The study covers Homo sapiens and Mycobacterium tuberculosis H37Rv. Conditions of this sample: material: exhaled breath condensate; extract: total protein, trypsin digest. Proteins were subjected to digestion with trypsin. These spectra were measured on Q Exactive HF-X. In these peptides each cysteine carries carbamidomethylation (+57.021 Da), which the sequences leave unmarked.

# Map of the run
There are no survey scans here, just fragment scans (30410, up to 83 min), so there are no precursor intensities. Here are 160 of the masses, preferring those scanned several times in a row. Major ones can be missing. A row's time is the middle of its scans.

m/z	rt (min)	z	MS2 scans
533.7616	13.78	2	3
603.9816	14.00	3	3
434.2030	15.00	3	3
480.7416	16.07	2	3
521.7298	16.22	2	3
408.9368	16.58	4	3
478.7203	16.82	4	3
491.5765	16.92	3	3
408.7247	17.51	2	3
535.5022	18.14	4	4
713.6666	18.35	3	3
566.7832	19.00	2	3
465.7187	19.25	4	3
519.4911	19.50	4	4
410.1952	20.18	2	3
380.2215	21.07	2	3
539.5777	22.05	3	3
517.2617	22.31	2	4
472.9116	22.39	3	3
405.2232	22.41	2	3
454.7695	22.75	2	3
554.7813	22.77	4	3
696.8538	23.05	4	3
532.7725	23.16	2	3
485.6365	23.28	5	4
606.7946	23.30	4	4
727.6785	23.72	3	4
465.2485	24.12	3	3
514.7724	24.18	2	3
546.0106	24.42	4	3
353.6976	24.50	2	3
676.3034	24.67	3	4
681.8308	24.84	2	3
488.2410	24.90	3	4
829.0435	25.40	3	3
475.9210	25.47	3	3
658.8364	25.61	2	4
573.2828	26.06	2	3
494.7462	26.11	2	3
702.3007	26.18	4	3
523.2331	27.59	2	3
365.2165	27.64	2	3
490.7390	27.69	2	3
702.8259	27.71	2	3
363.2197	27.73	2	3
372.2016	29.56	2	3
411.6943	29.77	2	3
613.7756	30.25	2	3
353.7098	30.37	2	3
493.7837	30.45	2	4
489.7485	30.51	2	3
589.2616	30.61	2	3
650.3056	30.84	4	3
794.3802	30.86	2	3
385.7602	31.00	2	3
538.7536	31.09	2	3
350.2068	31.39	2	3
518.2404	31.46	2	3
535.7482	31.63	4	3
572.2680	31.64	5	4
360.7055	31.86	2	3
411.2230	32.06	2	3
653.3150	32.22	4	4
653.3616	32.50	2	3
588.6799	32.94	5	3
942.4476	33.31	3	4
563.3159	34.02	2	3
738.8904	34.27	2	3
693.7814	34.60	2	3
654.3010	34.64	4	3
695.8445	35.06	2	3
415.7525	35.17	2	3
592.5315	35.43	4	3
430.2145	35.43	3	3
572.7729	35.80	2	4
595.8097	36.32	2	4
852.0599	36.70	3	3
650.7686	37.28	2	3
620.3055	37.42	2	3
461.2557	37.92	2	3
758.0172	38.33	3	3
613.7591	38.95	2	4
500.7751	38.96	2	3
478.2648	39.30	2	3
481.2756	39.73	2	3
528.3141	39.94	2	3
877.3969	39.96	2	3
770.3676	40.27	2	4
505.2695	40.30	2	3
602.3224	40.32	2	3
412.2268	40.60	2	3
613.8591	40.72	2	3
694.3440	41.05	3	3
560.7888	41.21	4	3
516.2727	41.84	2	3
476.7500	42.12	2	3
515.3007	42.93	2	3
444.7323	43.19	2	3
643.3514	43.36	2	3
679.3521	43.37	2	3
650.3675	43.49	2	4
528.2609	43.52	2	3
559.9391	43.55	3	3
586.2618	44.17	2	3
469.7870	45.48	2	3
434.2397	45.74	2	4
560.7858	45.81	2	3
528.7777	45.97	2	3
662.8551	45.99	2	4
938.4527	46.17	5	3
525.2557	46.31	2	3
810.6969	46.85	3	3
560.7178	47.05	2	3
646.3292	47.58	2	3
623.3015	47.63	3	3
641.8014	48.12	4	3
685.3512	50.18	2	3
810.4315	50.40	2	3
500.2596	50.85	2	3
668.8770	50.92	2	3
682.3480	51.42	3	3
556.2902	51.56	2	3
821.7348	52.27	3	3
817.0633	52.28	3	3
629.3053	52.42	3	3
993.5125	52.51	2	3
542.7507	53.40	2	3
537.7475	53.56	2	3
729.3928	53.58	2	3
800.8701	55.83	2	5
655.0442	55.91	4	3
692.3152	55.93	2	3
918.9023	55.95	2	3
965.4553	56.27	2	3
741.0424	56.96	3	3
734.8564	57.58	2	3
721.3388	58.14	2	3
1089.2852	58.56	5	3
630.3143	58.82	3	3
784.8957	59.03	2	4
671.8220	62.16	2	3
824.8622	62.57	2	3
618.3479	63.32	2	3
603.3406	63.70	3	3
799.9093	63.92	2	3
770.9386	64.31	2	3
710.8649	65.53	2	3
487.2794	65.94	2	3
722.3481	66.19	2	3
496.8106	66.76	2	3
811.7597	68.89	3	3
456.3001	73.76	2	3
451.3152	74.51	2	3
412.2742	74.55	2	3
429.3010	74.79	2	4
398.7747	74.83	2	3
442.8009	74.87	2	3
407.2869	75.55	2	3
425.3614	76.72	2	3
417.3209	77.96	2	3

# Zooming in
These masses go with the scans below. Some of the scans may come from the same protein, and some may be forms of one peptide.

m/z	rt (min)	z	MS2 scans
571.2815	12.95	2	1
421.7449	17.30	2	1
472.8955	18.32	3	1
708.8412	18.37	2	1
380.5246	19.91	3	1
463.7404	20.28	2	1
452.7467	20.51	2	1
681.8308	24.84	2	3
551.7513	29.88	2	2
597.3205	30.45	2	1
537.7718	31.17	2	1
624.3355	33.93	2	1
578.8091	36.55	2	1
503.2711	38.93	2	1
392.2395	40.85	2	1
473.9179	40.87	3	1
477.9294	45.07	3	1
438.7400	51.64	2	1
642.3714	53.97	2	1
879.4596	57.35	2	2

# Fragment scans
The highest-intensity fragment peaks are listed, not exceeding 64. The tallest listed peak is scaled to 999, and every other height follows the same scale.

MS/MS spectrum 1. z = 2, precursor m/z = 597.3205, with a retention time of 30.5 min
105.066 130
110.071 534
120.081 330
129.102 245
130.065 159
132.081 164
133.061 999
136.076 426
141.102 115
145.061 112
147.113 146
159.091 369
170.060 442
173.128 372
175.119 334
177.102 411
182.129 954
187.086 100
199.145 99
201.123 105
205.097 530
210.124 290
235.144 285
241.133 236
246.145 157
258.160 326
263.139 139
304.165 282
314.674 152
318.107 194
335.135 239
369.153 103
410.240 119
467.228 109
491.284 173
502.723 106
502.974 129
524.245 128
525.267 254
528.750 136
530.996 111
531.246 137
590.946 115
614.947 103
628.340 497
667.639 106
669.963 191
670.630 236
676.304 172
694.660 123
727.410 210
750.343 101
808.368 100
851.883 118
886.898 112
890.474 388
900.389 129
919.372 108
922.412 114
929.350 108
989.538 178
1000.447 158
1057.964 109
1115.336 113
Interpretation: GFVYVHGLSSK 99%
From: Argininosuccinate synthase (argG, P9WPW7)
Peak identities: {"110.07": "Imm-H", "120.08": "Imm-F", "129.10": "y1-H2O", "136.08": "Imm-Y", "147.11": "y1", "177.10": "a2", "187.09": "b2-H2O", "205.10": "b2", "246.15": "y5(2+)", "304.17": "b3", "314.67": "y6(2+)", "467.23": "b4", "491.28": "y5", "628.34": "y6", "727.41": "y7", "890.47": "y8", "989.54": "y9"}

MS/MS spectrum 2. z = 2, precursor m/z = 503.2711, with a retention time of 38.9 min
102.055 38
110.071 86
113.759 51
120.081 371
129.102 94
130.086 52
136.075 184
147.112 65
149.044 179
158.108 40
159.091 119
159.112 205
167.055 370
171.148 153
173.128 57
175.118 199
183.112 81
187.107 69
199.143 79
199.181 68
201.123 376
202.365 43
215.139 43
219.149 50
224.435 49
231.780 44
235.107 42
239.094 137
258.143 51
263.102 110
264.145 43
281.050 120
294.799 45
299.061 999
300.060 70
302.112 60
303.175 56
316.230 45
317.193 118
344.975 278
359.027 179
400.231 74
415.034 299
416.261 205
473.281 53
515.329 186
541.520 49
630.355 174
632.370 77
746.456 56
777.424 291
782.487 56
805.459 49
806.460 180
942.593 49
Interpretation: EVFDVVAAR 95%
From: Conserved protein (Rv2405, P71738)
Peak identities: {"102.06": "a1", "120.08": "Imm-F", "175.12": "y1", "201.12": "a2", "317.19": "y3", "416.26": "y4", "515.33": "y5", "630.36": "y6", "777.42": "y7"}

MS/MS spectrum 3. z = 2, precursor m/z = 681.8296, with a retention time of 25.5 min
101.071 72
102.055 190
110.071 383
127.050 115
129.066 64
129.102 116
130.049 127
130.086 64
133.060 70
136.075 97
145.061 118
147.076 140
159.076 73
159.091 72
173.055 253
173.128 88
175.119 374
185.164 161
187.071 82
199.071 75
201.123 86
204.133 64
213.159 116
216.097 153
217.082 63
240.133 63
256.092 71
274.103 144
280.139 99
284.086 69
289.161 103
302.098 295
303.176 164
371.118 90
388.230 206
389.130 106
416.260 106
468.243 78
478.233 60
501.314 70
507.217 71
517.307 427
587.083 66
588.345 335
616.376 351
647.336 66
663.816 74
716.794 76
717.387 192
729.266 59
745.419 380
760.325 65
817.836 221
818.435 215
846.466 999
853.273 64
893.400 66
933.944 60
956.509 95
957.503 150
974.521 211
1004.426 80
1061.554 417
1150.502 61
Interpretation: N[Deamidated]GESQTEVTLQR 99%
From: Phenolphthiocerol/phthiocerol polyketide synthase subunit E (ppsE, P9WQE1)
Peak identities: {"101.07": "Imm-Q", "102.06": "Imm-E", "145.06": "a2", "159.08": "int(GE-CO)", "173.06": "b2", "173.13": "int(VT-CO)", "175.12": "y1", "187.07": "int(GE)", "199.07": "int(ES-H2O)", "201.12": "int(VT)", "216.10": "int(SQ)", "217.08": "int(ES)", "274.10": "a3", "284.09": "b3-H2O", "302.10": "b3", "303.18": "y2", "371.12": "b4-H2O", "389.13": "b4", "416.26": "y3", "517.31": "y4", "616.38": "y5", "729.27": "b7-H2O", "745.42": "y6", "846.47": "y7", "956.51": "y8-H2O", "957.50": "y8-NH3", "974.52": "y8", "1061.55": "y9"}

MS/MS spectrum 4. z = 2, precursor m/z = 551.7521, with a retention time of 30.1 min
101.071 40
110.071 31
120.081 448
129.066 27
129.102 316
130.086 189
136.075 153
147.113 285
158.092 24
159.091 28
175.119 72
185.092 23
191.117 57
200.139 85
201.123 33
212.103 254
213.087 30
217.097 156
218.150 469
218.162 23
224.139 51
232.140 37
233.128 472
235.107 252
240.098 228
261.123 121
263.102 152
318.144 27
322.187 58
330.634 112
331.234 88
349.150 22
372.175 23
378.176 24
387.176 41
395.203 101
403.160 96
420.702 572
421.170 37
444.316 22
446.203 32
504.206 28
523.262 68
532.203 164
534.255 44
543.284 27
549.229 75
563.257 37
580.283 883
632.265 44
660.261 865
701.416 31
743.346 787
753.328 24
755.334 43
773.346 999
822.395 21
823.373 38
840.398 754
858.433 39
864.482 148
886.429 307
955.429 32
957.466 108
Interpretation: FDPYGQYGR 99%
From: 34 kDa antigenic protein homolog (Rv0954, P9WIR9)
Peak identities: {"101.07": "Imm-Q", "120.08": "Imm-F", "136.08": "Imm-Y", "158.09": "y1-NH3", "175.12": "y1", "185.09": "int(DP-CO)", "213.09": "int(DP)", "232.14": "y2", "233.13": "int(PY-CO)", "235.11": "a2", "261.12": "int(PY)", "263.10": "b2", "318.14": "int(PYG)", "349.15": "int(YGQ)", "372.18": "y6(2+)", "378.18": "y3-NH3", "395.20": "y3", "420.70": "y7(2+)", "446.20": "int(PYGQ)", "523.26": "y4", "563.26": "y5-NH3", "580.28": "y5", "743.35": "y6", "823.37": "y7-NH3", "840.40": "y7", "955.43": "y8"}

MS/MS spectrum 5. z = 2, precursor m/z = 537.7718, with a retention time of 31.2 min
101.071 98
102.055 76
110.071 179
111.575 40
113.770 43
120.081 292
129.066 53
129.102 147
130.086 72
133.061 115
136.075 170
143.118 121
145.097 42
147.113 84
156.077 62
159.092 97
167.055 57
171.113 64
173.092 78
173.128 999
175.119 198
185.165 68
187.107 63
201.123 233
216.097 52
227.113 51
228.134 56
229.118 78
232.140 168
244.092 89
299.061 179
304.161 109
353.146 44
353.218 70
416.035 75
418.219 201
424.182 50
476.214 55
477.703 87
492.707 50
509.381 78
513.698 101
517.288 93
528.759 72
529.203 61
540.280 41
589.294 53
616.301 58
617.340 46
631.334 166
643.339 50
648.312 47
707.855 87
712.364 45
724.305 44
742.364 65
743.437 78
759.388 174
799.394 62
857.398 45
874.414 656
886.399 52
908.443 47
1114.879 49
Interpretation: SIDQNVWGR 99%
From: Argininosuccinate synthase (argG, P9WPW7)
Peak identities: {"101.07": "Imm-Q", "159.09": "Imm-W", "173.13": "a2", "175.12": "y1", "201.12": "b2", "216.10": "int(DQ-CO)", "229.12": "int(ID)", "232.14": "y2", "244.09": "int(DQ)", "418.22": "y3", "517.29": "y4", "528.76": "p-H2O(2+)", "631.33": "y5", "742.36": "y6-NH3", "759.39": "y6", "874.41": "y7"}

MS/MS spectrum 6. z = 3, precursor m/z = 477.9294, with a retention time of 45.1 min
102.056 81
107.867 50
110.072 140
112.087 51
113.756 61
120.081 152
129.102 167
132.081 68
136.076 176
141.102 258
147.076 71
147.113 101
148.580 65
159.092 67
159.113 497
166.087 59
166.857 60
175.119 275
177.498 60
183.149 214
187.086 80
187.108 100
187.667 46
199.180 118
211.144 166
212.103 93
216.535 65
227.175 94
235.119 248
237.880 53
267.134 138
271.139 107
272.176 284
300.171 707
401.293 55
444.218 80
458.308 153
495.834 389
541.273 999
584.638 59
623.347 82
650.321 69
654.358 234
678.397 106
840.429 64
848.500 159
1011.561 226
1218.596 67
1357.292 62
Interpretation: SVPHYGIGYGLLR 95%
From: Phenolphthiocerol/phthiocerol polyketide synthase subunit E (ppsE, P9WQE1)
Peak identities: {"110.07": "Imm-H", "112.09": "Imm-R-NH3", "136.08": "Imm-Y", "159.11": "a2", "175.12": "y1", "187.11": "b2", "401.29": "y3", "458.31": "y4", "623.35": "y11(2+)", "678.40": "y6", "848.50": "y8", "1011.56": "y9"}

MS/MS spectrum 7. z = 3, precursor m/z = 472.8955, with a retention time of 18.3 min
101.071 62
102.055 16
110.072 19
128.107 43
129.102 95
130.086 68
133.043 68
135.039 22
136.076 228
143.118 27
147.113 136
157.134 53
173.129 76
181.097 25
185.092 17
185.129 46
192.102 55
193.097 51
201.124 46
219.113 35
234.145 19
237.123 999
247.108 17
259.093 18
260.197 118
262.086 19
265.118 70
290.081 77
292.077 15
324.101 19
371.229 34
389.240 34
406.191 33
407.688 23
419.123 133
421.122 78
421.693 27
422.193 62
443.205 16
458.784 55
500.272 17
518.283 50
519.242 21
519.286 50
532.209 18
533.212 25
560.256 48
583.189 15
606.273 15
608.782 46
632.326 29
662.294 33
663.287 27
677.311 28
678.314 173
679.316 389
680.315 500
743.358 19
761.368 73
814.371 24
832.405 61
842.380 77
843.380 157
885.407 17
Interpretation: VTPSFAHADEGASK 99%
From: 34 kDa antigenic protein homolog (Rv0954, P9WIR9)
Peak identities: {"102.06": "Imm-E", "110.07": "Imm-H", "129.10": "y1-H2O", "130.09": "y1-NH3", "147.11": "y1", "173.13": "a2", "201.12": "b2", "234.15": "y2", "237.12": "y5-H2O(2+)", "406.19": "y12(3+)", "407.69": "y8(2+)", "443.21": "y9(2+)", "519.24": "b10-H2O(2+)", "560.26": "y11(2+)", "606.27": "y6", "608.78": "y12(2+)", "677.31": "y7", "814.37": "y8", "885.41": "y9"}

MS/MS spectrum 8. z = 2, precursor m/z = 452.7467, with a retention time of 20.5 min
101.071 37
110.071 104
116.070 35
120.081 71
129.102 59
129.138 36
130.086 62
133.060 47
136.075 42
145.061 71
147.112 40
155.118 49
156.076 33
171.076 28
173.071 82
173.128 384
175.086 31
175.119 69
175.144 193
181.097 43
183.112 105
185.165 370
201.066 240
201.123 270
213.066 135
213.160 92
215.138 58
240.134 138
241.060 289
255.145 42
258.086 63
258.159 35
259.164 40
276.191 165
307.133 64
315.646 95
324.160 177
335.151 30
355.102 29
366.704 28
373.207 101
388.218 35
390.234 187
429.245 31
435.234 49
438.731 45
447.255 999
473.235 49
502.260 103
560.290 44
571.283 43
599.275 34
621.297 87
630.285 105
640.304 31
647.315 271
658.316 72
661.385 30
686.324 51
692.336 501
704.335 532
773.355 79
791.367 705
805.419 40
Interpretation: VIAGEYPR 99%
From: Conserved protein (Rv1977, O53978)
Peak identities: {"136.08": "Imm-Y", "175.12": "y1", "185.17": "a2", "213.16": "b2", "255.15": "y2-NH3", "435.23": "y3", "621.30": "y5", "692.34": "y6", "805.42": "y7"}

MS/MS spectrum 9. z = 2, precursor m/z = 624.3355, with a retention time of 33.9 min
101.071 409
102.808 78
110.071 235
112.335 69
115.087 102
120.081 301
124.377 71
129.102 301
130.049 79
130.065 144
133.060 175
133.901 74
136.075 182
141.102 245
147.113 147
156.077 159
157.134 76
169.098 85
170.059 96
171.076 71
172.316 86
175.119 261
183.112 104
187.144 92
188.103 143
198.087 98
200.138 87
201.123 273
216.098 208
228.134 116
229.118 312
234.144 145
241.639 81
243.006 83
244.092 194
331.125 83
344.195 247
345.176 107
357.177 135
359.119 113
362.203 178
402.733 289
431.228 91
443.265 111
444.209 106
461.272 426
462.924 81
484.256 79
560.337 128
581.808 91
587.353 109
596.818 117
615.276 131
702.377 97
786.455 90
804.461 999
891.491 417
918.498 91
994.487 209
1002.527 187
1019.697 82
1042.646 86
Interpretation: LDQSPFVVQSK 99%
From: Phenolphthiocerol/phthiocerol polyketide synthase subunit E (ppsE, P9WQE1)
Peak identities: {"101.07": "Imm-Q", "120.08": "Imm-F", "129.10": "y1-H2O", "147.11": "y1", "188.10": "int(QS-CO)", "198.09": "int(QS-H2O)", "200.14": "int(VQ-CO)", "201.12": "a2", "216.10": "int(QS)", "228.13": "int(VQ)", "229.12": "b2", "234.14": "y2", "244.09": "int(DQ)", "331.13": "int(DQS)", "344.20": "y3-H2O", "345.18": "y3-NH3", "357.18": "b3", "362.20": "y3", "402.73": "y7(2+)", "431.23": "int(SPFV)", "443.27": "y4-H2O", "444.21": "b4", "461.27": "y4", "560.34": "y5", "786.46": "y7-H2O", "804.46": "y7", "891.49": "y8", "1002.53": "y9-NH3"}

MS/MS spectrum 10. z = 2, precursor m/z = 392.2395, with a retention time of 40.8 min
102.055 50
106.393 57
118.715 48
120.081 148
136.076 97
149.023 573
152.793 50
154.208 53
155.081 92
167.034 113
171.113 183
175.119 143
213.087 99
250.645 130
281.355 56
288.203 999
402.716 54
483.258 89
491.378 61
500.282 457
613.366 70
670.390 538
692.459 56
Interpretation: IGLPDIR 90%
From: Phenolphthiocerol/phthiocerol polyketide synthase subunit E (ppsE, P9WQE1)
Peak identities: {"171.11": "b2", "175.12": "y1", "213.09": "int(PD)", "250.65": "y4(2+)", "288.20": "y2", "483.26": "y4-NH3", "500.28": "y4", "613.37": "y5", "670.39": "y6"}

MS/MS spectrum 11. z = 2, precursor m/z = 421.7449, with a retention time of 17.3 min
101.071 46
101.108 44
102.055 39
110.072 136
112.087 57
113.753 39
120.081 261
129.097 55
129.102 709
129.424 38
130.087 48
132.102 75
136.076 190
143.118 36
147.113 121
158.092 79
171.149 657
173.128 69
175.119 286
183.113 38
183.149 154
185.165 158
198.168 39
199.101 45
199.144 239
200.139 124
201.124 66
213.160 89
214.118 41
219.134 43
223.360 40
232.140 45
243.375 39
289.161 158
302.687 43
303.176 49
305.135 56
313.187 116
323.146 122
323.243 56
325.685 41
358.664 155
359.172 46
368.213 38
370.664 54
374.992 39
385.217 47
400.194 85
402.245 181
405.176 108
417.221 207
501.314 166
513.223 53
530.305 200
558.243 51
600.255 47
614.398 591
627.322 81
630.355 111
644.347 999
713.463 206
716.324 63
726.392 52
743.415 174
Interpretation: VVNLQGGR 99%
From: Uncharacterized ABC transporter ATP-binding protein Rv0986 (Rv0986, P9WQK1)
Peak identities: {"101.07": "Imm-Q", "112.09": "Imm-R-NH3", "158.09": "y1-NH3", "171.15": "a2", "175.12": "y1", "199.14": "b2", "232.14": "y2", "289.16": "y3", "313.19": "b3", "400.19": "y4-NH3", "417.22": "y4", "530.31": "y5", "627.32": "y6-NH3", "644.35": "y6", "726.39": "y7-NH3", "743.42": "y7"}

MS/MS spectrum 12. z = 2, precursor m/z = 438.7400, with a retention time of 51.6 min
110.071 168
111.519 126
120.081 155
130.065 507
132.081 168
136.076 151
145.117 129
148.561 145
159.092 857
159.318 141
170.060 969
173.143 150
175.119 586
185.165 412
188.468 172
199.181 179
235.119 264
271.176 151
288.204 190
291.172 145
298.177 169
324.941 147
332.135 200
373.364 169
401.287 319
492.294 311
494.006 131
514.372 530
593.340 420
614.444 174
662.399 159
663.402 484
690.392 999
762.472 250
Interpretation: WPTFGIR 98%
From: Conserved transmembrane protein (Rv2037c, L0TB61)
Peak identities: {"120.08": "Imm-F", "159.09": "Imm-W", "175.12": "y1", "271.18": "y2-NH3", "288.20": "y2", "492.29": "y4", "593.34": "y5", "690.39": "y6"}

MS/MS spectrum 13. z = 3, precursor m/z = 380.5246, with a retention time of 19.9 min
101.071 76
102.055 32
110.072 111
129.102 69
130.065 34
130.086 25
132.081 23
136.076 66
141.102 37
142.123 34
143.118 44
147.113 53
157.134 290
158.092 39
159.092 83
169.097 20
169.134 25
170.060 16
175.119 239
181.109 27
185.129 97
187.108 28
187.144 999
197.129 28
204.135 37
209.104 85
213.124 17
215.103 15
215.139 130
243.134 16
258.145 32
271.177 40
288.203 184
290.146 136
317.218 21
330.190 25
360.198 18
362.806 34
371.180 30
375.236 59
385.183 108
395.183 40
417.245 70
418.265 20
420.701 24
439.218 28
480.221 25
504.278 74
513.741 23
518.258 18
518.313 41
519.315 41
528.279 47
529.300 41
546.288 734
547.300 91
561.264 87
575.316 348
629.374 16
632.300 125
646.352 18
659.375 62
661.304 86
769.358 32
Interpretation: IWAHAGVDDR 99%
From: Probable O-methyltransferase Rv1703c (Rv1703c, L0TAD5)
Peak identities: {"110.07": "Imm-H", "158.09": "y1-NH3", "159.09": "Imm-W", "175.12": "y1", "290.15": "y2", "385.18": "y7(2+)", "420.70": "y8(2+)", "513.74": "y9(2+)", "561.26": "y5", "632.30": "y6", "769.36": "y7"}

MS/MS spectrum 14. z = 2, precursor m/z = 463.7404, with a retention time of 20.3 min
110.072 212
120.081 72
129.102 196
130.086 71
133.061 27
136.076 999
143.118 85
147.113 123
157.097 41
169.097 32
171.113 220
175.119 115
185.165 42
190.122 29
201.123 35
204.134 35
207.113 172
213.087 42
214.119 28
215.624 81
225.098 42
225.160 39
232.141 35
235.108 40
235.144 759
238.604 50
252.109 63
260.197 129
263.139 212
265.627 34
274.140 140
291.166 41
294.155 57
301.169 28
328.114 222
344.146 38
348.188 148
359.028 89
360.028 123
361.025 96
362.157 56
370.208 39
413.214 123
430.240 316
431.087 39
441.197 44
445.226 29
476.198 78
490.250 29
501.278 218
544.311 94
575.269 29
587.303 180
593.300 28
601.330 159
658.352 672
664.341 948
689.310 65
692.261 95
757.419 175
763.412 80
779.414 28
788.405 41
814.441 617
Interpretation: YVYAPTGR 99%
From: Phenolphthiocerol/phthiocerol polyketide synthase subunit E (ppsE, P9WQE1)
Peak identities: {"136.08": "Imm-Y", "169.10": "int(AP)", "175.12": "y1", "207.11": "y4-NH3(2+)", "215.62": "y4(2+)", "232.14": "y2", "235.11": "int(YA)", "235.14": "a2", "263.14": "b2", "413.21": "y4-NH3", "430.24": "y4", "501.28": "y5", "664.34": "y6", "763.41": "y7"}
Likely also present: IGVGGPVGSGK (2+), giving y1 147.11, b2 171.11, y2 204.13, y3 291.17, y4 348.19, y6 544.31, y7 601.33, y8 658.35, y9 757.42, y10 814.44

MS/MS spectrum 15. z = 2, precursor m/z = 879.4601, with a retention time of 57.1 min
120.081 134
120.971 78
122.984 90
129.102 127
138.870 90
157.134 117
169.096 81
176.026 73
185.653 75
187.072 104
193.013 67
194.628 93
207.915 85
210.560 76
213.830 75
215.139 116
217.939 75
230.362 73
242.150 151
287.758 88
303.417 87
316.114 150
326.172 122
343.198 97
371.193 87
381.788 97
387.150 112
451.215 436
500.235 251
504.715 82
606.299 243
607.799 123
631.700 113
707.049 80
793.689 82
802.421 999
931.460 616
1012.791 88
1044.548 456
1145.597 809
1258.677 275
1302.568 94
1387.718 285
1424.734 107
Interpretation: LAGEEITLEPVSTGWR 99%
From: Phenolphthiocerol/phthiocerol polyketide synthase subunit E (ppsE, P9WQE1)
Peak identities: {"157.13": "a2", "187.07": "int(GE)", "215.14": "int(IT)", "242.15": "b3", "316.11": "int(GEE)", "326.17": "int(EPV)", "343.20": "a4", "371.19": "b4", "387.15": "int(AGEE)", "500.24": "b5", "606.30": "y5", "802.42": "y7", "931.46": "y8", "1044.55": "y9", "1145.60": "y10", "1258.68": "y11", "1387.72": "y12"}

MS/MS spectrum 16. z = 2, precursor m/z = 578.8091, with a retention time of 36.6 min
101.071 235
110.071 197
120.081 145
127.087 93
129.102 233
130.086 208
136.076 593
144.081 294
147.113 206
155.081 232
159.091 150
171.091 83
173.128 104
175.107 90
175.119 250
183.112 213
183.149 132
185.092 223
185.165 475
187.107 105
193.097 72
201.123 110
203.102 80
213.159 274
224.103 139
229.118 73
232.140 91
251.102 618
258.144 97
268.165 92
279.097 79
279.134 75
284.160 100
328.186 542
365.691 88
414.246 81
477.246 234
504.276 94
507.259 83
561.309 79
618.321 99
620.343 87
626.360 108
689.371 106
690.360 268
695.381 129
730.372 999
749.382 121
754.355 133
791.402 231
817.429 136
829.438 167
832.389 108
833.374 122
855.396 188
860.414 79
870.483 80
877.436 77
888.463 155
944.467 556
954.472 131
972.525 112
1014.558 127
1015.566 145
Interpretation: VLDVPEESIR 55%
From: Conserved protein (Rv2405, P71738), if the peptide is right
Peak identities: {"175.12": "y1", "185.17": "a2", "213.16": "b2", "328.19": "b3", "365.69": "y6(2+)", "504.28": "y4", "730.37": "y6", "829.44": "y7", "944.47": "y8"}

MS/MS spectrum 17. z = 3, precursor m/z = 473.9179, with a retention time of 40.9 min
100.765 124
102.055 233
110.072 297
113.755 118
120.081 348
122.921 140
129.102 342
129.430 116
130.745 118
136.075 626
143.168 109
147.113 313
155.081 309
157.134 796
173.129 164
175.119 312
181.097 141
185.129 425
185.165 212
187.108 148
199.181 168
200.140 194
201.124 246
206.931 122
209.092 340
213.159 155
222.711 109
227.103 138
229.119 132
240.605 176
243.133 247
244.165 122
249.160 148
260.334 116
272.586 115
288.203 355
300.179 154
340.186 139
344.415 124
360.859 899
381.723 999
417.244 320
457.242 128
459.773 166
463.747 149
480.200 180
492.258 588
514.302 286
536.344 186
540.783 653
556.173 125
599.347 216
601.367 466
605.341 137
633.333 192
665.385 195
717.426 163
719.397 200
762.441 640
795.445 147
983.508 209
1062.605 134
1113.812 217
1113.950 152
Interpretation: EPIPGMGHAIELR 99%
From: Phenolphthiocerol/phthiocerol polyketide synthase subunit E (ppsE, P9WQE1)
Peak identities: {"102.06": "a1", "110.07": "Imm-H", "175.12": "y1", "209.09": "b2-H2O", "227.10": "b2", "288.20": "y2", "340.19": "b3", "360.86": "y10(3+)", "417.24": "y3", "463.75": "y8(2+)", "480.20": "int(PGMGH)", "492.26": "y9(2+)", "540.78": "y10(2+)", "601.37": "y5", "795.45": "y7", "983.51": "y9"}

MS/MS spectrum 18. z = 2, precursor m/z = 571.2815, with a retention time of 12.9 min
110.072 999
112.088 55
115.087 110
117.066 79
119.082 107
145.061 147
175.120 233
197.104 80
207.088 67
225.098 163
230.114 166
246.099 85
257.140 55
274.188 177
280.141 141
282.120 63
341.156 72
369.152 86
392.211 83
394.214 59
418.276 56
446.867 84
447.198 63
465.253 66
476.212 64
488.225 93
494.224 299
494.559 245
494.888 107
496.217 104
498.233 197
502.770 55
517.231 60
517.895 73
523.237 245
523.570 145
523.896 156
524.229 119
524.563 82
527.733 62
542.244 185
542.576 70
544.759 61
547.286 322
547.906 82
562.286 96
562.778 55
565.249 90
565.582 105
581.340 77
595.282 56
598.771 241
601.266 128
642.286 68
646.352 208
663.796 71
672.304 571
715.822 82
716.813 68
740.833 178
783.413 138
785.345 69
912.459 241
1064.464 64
Interpretation: TQEHVSGEVR 99%
From: Argininosuccinate synthase (argG, P9WPW7)
Peak identities: {"110.07": "Imm-H", "112.09": "Imm-R-NH3", "175.12": "y1", "230.11": "b2", "274.19": "y2", "392.21": "y7(2+)", "496.22": "b4", "547.29": "y5", "562.29": "p-H2O(2+)", "562.78": "p-NH3(2+)", "595.28": "b5", "646.35": "y6", "783.41": "y7", "912.46": "y8"}

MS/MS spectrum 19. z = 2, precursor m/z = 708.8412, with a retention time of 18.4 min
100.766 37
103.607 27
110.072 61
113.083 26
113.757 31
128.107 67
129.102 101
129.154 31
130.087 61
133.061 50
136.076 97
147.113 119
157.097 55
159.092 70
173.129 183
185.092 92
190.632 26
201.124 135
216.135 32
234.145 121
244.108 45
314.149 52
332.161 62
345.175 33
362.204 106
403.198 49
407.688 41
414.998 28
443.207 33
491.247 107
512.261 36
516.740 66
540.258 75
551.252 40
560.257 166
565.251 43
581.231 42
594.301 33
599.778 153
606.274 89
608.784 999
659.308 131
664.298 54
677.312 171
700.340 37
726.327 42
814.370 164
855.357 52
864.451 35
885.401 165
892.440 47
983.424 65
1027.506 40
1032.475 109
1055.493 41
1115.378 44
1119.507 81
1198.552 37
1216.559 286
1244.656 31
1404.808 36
Same neutral mass as scan 7, in a different charge state and at about the same time. Recurring here: scan 7's y6, y7, y8, y8(2+), y9, y9(2+), y11(2+) and y12(2+).
Interpretation: VTPSFAHADEGASK 99%
From: 34 kDa antigenic protein homolog (Rv0954, P9WIR9)
Peak identities: {"110.07": "Imm-H", "129.10": "y1-H2O", "130.09": "y1-NH3", "147.11": "y1", "157.10": "int(PS-CO)", "173.13": "a2", "185.09": "int(PS)", "201.12": "b2", "216.14": "y2-H2O", "234.15": "y2", "314.15": "int(PSF-H2O)", "332.16": "int(PSF)", "345.18": "y4-NH3", "362.20": "y4", "403.20": "int(PSFA)", "407.69": "y8(2+)", "443.21": "y9(2+)", "491.25": "y5", "516.74": "y10(2+)", "540.26": "int(PSFAH)", "551.25": "y11-H2O(2+)", "560.26": "y11(2+)", "599.78": "y12-H2O(2+)", "606.27": "y6", "608.78": "y12(2+)", "659.31": "y13(2+)", "677.31": "y7", "814.37": "y8", "885.40": "y9", "1032.48": "y10", "1119.51": "y11", "1198.55": "y12-H2O", "1216.56": "y12"}

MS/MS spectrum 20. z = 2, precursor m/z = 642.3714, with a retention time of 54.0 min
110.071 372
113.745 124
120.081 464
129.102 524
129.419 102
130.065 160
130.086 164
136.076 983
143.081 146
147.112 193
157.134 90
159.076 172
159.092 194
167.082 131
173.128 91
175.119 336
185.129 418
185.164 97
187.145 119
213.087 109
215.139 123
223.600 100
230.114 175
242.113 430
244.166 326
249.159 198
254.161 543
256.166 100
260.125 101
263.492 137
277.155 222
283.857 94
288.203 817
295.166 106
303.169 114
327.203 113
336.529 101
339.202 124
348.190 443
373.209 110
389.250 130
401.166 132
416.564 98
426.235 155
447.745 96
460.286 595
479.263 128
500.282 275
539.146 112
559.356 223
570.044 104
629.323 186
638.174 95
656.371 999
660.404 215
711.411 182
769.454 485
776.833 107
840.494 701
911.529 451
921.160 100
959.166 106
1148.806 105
Interpretation: ASTLAAIGVPDLR 99%
From: Galactofuranosyltransferase GlfT1 (glfT1, P9WMX3)
Peak identities: {"159.08": "b2", "175.12": "y1", "242.11": "b3-H2O", "256.17": "int(LAA)", "260.13": "b3", "288.20": "y2", "373.21": "b4", "426.24": "b5-H2O", "500.28": "y4", "656.37": "y6", "769.45": "y7", "840.49": "y8", "911.53": "y9"}

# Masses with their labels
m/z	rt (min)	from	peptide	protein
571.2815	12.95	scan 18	TQEHVSGEVR	argG
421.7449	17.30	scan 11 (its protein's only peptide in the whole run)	VVNLQGGR	Rv0986 (rests on one peptide)
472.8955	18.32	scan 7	VTPSFAHADEGASK	Rv0954
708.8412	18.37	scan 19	VTPSFAHADEGASK	Rv0954
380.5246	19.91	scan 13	IWAHAGVDDR	Rv1703c
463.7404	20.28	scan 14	YVYAPTGR	ppsE
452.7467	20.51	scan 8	VIAGEYPR	Conserved protein (O53978)
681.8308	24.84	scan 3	N[Deamidated]GESQTEVTLQR	ppsE
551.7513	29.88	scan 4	FDPYGQYGR	Rv0954
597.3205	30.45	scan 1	GFVYVHGLSSK	argG
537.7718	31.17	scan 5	SIDQNVWGR	argG
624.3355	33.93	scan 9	LDQSPFVVQSK	ppsE
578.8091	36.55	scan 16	VLDVPEESIR (uncertain)	Conserved protein (P71738), if the peptide is right
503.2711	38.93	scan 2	EVFDVVAAR	Conserved protein (P71738)
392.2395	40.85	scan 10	IGLPDIR	ppsE
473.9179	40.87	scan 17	EPIPGMGHAIELR	ppsE
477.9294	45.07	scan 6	SVPHYGIGYGLLR	ppsE
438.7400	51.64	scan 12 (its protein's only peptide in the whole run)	WPTFGIR	Conserved transmembrane protein (L0TB61) (rests on one peptide)
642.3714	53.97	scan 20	ASTLAAIGVPDLR	glfT1
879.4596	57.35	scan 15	LAGEEITLEPVSTGWR	ppsE

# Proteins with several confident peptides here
- Scans 1, 5 and 18: 3 peptides of Argininosuccinate synthase (argG, P9WPW7). These scans cover residues 175-183, 331-340 and 380-390 of its 398 residues.
- Scans 3, 6, 9, 10, 14, 15 and 17: 7 peptides of Phenolphthiocerol/phthiocerol polyketide synthase subunit E (ppsE, P9WQE1). These scans cover residues 398-408, 930-941, 1051-1057, 1176-1191, 1343-1363 and 1403-1415 of its 1488 residues.
- Scans 4, 7 and 19: 2 peptides of 34 kDa antigenic protein homolog (Rv0954, P9WIR9). These scans cover residues 22-35 and 168-176 of its 303 residues.